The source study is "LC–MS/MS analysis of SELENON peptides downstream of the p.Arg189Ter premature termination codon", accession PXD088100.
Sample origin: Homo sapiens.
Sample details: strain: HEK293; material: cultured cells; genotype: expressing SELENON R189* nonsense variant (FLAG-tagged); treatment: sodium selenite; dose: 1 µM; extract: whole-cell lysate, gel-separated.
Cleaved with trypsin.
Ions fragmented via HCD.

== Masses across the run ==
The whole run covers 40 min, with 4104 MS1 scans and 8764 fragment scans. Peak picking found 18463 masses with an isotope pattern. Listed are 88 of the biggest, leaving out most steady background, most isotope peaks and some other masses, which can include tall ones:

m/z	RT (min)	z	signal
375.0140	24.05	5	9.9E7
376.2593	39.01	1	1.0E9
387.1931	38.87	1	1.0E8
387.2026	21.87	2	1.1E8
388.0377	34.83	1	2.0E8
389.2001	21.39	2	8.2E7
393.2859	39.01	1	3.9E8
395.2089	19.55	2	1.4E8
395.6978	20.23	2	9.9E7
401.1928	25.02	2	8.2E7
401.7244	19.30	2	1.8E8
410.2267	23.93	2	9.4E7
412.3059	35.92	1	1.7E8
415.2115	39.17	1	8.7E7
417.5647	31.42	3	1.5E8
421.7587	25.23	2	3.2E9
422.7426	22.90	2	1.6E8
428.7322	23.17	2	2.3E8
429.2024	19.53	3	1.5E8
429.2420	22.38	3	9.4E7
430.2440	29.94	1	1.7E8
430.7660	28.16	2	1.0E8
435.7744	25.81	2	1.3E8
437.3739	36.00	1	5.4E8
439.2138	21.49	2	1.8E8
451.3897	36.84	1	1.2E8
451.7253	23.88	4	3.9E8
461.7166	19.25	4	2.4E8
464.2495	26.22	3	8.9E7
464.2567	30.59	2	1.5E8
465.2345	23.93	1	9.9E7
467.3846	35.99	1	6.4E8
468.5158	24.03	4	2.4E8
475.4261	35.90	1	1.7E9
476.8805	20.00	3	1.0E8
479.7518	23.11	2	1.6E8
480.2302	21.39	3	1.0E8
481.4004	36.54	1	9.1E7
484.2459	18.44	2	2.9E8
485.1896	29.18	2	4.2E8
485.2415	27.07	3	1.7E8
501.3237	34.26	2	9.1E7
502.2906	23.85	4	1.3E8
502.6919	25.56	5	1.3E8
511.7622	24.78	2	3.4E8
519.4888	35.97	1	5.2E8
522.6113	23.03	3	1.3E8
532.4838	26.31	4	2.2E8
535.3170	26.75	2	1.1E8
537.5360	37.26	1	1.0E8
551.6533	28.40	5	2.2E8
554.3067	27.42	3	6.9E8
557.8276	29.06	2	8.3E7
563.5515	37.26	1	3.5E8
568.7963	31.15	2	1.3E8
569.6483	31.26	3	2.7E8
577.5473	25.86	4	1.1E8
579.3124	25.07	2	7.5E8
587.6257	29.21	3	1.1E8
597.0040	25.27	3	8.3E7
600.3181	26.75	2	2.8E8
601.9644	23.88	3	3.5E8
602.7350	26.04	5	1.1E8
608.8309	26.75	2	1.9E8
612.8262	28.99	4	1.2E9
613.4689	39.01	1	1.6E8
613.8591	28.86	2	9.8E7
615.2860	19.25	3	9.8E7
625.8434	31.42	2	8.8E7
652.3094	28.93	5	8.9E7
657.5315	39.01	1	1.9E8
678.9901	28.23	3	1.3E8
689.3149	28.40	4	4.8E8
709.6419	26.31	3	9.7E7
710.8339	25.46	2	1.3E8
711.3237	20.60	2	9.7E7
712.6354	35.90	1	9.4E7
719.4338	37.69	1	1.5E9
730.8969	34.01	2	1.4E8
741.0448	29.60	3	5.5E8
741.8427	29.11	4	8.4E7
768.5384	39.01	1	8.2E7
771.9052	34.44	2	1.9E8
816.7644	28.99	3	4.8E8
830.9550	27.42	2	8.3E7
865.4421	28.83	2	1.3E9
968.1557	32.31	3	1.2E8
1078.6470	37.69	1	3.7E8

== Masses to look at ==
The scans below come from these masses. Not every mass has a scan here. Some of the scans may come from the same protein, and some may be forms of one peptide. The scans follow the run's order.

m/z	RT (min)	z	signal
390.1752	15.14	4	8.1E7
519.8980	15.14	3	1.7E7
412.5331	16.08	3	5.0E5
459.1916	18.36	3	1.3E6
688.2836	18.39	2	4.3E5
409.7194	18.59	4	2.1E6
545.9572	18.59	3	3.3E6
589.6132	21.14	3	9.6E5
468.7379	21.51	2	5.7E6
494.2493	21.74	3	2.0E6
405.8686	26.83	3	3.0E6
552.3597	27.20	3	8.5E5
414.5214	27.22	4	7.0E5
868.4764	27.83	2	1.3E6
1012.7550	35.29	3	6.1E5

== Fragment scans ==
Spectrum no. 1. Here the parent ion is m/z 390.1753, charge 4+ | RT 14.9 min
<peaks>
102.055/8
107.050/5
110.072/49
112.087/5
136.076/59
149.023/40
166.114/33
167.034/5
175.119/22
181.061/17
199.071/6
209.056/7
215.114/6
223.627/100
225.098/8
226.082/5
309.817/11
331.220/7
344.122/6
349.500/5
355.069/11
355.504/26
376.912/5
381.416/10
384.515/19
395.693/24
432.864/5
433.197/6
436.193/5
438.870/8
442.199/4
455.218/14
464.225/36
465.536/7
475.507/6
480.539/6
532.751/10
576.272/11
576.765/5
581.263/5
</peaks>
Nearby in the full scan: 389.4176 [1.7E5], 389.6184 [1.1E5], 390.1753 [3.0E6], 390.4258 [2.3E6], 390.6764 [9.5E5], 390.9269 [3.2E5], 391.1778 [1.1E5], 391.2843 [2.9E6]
Sequence: ENYSHHTQDDRR [99%]
Fragment assignments: [(175.119, "y1"), (331.220, "y2"), (166.114, "y2++"), (223.627, "y3++"), (395.693, "y6++"), (464.225, "y7++"), (309.817, "y7+++"), (532.751, "y8++"), (355.504, "y8+++"), (576.272, "y9++"), (384.515, "y9+++"), (438.870, "y10+++"), (215.114, "y3-NH3++"), (455.218, "y7-H2O++"), (226.082, "b2-H2O"), (102.055, "a1"), (225.098, "SH internal"), (110.072, "Imm-H"), (112.087, "Imm-R-NH3"), (136.076, "Imm-Y")]

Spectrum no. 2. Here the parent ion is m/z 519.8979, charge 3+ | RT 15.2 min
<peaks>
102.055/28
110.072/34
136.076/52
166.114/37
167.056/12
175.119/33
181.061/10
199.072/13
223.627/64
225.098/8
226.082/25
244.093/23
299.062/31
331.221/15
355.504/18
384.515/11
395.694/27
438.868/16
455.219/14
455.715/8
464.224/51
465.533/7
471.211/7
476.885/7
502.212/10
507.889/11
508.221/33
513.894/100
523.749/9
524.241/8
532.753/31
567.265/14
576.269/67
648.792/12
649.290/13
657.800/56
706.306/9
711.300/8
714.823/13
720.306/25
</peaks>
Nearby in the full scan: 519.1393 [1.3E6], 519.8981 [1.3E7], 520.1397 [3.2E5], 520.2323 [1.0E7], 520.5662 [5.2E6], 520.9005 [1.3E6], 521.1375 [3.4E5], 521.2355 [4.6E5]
Same neutral mass as scan 1, at another charge and at about the same time. Shared peaks include that scan's y2++, y3++, y6++, y7++, y8++, y9++, y9+++ and y10+++.
Sequence: ENYSHHTQDDRR [99%]
Fragment assignments: [(175.119, "y1"), (331.221, "y2"), (166.114, "y2++"), (223.627, "y3++"), (395.694, "y6++"), (464.224, "y7++"), (532.753, "y8++"), (576.269, "y9++"), (384.515, "y9+++"), (657.800, "y10++"), (438.868, "y10+++"), (714.823, "y11++"), (476.885, "y11+++"), (244.093, "b2"), (455.219, "y7-H2O++"), (455.715, "y7-NH3++"), (523.749, "y8-H2O++"), (524.241, "y8-NH3++"), (567.265, "y9-H2O++"), (648.792, "y10-H2O++"), (649.290, "y10-NH3++"), (706.306, "y11-NH3++"), (226.082, "b2-H2O"), (102.055, "a1"), (513.894, "precursor-H2O+++"), (225.098, "SH internal"), (110.072, "Imm-H"), (136.076, "Imm-Y")]

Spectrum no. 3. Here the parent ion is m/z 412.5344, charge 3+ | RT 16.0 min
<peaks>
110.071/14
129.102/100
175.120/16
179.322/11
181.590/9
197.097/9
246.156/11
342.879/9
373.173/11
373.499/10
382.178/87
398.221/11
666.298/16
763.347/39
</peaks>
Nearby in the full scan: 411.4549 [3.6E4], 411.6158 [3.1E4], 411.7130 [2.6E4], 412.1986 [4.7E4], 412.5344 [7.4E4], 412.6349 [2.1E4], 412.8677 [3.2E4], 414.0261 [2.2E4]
Sequence: KTNESDSDALR [60%]; or anything else [40%]
Fragment assignments: [(175.120, "y1"), (763.347, "y7"), (382.178, "y7++"), (373.173, "y7-H2O++")]

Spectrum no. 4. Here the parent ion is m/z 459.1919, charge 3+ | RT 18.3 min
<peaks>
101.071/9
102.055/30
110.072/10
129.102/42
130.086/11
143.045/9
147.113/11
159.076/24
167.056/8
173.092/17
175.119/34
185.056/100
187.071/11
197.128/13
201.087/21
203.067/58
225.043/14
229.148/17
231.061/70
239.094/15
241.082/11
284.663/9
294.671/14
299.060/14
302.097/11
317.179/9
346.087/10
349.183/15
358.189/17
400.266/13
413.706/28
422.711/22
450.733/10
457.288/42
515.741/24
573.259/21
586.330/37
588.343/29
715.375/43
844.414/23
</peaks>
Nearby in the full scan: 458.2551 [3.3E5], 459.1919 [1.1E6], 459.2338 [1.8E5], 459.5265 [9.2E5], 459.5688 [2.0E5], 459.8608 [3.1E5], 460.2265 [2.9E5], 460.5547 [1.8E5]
Sequence: DDDDAEEEGPKR [99%]
Fragment assignments: [(175.119, "y1"), (400.266, "y3"), (457.288, "y4"), (229.148, "y4++"), (586.330, "y5"), (715.375, "y6"), (358.189, "y6++"), (844.414, "y7"), (422.711, "y7++"), (515.741, "y9++"), (573.259, "y10++"), (231.061, "b2"), (346.087, "b3"), (284.663, "y5-H2O++"), (349.183, "y6-H2O++"), (413.706, "y7-H2O++"), (203.067, "a2"), (159.076, "DA-CO internal"), (173.092, "AE-CO internal"), (187.071, "DA internal"), (201.087, "AE internal"), (302.097, "DDA internal"), (102.055, "Imm-E")]

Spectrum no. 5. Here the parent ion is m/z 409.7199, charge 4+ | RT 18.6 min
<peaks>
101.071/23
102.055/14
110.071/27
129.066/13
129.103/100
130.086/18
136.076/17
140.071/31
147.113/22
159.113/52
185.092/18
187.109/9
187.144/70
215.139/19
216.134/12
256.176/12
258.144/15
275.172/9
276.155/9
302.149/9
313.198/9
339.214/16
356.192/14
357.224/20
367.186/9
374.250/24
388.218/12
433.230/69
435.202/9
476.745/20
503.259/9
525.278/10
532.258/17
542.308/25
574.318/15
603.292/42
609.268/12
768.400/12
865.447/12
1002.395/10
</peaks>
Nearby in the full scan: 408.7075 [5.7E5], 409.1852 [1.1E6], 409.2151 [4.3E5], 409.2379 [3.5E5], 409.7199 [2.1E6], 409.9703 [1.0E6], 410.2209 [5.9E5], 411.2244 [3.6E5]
Sequence: RVTQGAASPGHGIQEK [99%]
Fragment assignments: [(147.113, "y1"), (276.155, "y2"), (574.318, "y5"), (356.192, "y6++"), (768.400, "y7"), (865.447, "y8"), (433.230, "y8++"), (476.745, "y9++"), (256.176, "b2"), (357.224, "b3"), (542.308, "b5"), (129.103, "y1-H2O"), (130.086, "y1-NH3"), (258.144, "y2-H2O"), (503.259, "y10-H2O++"), (339.214, "b3-H2O"), (525.278, "b5-NH3"), (101.071, "Imm-Q"), (102.055, "Imm-E"), (110.071, "Imm-H")]

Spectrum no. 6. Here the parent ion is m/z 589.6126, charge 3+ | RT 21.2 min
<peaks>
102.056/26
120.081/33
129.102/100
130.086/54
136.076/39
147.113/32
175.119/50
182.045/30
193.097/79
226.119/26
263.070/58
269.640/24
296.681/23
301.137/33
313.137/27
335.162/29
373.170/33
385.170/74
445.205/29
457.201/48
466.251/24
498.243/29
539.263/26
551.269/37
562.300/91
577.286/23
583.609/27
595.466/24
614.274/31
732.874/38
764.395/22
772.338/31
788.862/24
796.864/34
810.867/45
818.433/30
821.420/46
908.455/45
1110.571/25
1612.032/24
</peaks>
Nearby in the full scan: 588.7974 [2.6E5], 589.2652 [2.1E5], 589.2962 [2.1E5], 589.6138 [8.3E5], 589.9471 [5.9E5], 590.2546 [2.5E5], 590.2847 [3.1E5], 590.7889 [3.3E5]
Sequence: DGRGPMTGSSGGDR[Dimethyl]GGFK [35%]; or anything else [65%]
Fragment assignments: [(147.113, "y1"), (296.681, "y5++"), (764.395, "y7"), (821.420, "y8"), (908.455, "y9"), (498.243, "y10++"), (577.286, "y12++"), (551.269, "y17+++"), (614.274, "b6"), (772.338, "b8"), (810.867, "b17++"), (129.102, "y1-H2O"), (130.086, "y1-NH3"), (583.609, "precursor-H2O+++"), (120.081, "Imm-F")]

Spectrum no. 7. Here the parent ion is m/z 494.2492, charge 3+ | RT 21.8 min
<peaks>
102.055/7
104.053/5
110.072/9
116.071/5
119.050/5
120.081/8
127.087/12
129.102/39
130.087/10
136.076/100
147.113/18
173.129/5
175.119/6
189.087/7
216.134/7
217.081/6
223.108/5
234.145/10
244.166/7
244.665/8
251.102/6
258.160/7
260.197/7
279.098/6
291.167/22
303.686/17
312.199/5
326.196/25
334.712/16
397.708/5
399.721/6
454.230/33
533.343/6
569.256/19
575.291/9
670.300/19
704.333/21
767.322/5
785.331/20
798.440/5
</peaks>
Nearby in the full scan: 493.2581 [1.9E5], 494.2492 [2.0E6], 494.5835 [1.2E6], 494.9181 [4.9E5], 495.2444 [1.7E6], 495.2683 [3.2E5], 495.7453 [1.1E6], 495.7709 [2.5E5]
Sequence: KKLYYDTDYGSK [99%]
Fragment assignments: [(147.113, "y1"), (234.145, "y2"), (291.167, "y3"), (454.230, "y4"), (569.256, "y5"), (670.300, "y6"), (785.331, "y7"), (129.102, "b2++"), (533.343, "b4"), (130.087, "y1-NH3"), (216.134, "y2-H2O"), (767.322, "y7-H2O"), (397.708, "b6-NH3++"), (189.087, "DT-CO internal"), (217.081, "DT internal"), (251.102, "YD-CO internal"), (279.098, "YD internal"), (136.076, "Imm-Y")]

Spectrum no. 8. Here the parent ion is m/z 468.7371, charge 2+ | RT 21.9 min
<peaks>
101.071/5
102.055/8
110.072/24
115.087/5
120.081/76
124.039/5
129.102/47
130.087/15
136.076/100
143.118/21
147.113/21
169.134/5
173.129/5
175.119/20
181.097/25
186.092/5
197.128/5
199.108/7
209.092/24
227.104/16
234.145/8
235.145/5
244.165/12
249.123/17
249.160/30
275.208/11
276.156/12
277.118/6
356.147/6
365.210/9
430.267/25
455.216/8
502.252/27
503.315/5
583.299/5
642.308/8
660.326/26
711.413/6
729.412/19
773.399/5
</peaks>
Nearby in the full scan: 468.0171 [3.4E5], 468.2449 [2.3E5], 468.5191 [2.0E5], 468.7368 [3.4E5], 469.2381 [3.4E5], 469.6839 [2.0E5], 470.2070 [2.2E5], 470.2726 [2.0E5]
Sequence: YLGTPEEK [99%]
Fragment assignments: [(147.113, "y1"), (276.156, "y2"), (502.252, "y4"), (660.326, "y6"), (773.399, "y7"), (129.102, "y1-H2O"), (130.087, "y1-NH3"), (642.308, "y6-H2O"), (249.160, "a2"), (356.147, "PEE internal"), (102.055, "Imm-E"), (136.076, "Imm-Y")]

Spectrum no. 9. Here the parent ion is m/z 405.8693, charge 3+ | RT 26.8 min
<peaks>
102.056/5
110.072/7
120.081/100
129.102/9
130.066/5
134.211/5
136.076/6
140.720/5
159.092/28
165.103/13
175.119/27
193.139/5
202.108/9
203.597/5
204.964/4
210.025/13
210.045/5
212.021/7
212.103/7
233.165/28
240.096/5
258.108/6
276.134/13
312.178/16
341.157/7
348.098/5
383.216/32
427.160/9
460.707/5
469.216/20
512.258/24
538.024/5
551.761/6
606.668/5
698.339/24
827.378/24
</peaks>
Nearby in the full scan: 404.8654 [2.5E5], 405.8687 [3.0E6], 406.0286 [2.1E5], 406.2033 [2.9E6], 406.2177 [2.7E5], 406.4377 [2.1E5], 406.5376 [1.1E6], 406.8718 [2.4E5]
Sequence: LFQEWEAHR [99%]
Fragment assignments: [(175.119, "y1"), (312.178, "y2"), (383.216, "y3"), (512.258, "y4"), (698.339, "y5"), (827.378, "y6"), (551.761, "y8++"), (341.157, "y5-NH3++"), (469.216, "y7-H2O++"), (233.165, "a2"), (258.108, "QE internal"), (276.134, "FQ internal"), (102.056, "Imm-E"), (110.072, "Imm-H"), (120.081, "Imm-F"), (159.092, "Imm-W")]

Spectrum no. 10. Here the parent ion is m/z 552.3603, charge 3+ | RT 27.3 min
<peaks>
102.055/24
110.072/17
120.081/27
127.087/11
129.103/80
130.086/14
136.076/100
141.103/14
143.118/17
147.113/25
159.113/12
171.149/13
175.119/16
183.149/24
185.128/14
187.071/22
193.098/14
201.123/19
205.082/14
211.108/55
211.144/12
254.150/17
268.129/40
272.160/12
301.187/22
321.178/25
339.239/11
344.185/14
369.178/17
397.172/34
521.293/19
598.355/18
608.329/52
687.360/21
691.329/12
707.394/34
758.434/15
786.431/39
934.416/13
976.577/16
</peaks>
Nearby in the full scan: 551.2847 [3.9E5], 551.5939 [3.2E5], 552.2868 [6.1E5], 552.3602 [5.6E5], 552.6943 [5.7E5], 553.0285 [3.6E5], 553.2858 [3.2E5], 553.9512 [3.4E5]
Sequence: KLVPIKPAPLPLSPGK [90%]
Fragment assignments: [(147.113, "y1"), (301.187, "y3"), (598.355, "y6"), (976.577, "y10"), (129.103, "y1-H2O"), (130.086, "y1-NH3"), (211.144, "b4-NH3++")]

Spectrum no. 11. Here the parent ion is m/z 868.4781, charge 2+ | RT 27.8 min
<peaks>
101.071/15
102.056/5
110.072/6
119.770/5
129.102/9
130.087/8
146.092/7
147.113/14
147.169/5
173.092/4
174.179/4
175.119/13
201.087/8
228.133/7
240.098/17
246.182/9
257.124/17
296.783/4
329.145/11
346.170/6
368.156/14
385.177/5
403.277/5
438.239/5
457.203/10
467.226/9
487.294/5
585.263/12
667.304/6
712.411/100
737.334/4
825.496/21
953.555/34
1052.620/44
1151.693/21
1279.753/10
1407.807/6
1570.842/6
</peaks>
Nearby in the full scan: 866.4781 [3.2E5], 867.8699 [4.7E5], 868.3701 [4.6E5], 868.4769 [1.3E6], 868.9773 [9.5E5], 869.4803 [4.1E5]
Sequence: AEQQQVVQIPQQALR [99%]
Fragment assignments: [(175.119, "y1"), (487.294, "y4"), (712.411, "y6"), (825.496, "y7"), (953.555, "y8"), (1052.620, "y9"), (1151.693, "y10"), (1279.753, "y11"), (1407.807, "y12"), (201.087, "b2"), (329.145, "b3"), (457.203, "b4"), (585.263, "b5"), (667.304, "b6-NH3"), (173.092, "a2"), (228.133, "QV internal"), (257.124, "QQ internal"), (101.071, "Imm-Q"), (102.056, "Imm-E")]

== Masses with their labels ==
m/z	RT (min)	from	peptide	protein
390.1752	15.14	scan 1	ENYSHHTQDDRR	TAF15
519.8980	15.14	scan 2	ENYSHHTQDDRR	TAF15
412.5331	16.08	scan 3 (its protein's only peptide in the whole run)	KTNESDSDALR (uncertain)	LRRCC1, if the peptide is right (rests on one peptide)
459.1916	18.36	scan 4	DDDDAEEEGPKR	TCF25
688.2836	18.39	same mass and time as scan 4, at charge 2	DDDDAEEEGPKR	TCF25
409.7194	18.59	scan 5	RVTQGAASPGHGIQEK	SP110
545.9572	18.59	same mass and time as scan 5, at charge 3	RVTQGAASPGHGIQEK	SP110
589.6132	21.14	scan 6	DGRGPMTGSSGGDR[Dimethyl]GGFK (only a guess)	TAF15, if the peptide is right
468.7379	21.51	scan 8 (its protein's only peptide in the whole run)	YLGTPEEK	SKIL (rests on one peptide)
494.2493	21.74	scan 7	KKLYYDTDYGSK	UTP3
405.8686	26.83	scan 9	LFQEWEAHR	TCF25
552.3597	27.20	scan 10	KLVPIKPAPLPLSPGK	SP2
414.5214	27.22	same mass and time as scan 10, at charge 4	KLVPIKPAPLPLSPGK	SP2
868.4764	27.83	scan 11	AEQQQVVQIPQQALR	SP2
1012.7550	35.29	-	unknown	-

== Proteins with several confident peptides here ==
- Scans 4 and 9: 2 peptides of Ribosome quality control complex subunit TCF25 (TCF25, Q9BQ70). These scans cover residues 30-41 and 402-410 of its 676 residues.
- Scans 10 and 11: 2 peptides of Transcription factor Sp2 (SP2, Q02086). These scans cover residues 66-81 and 308-322 of its 613 residues.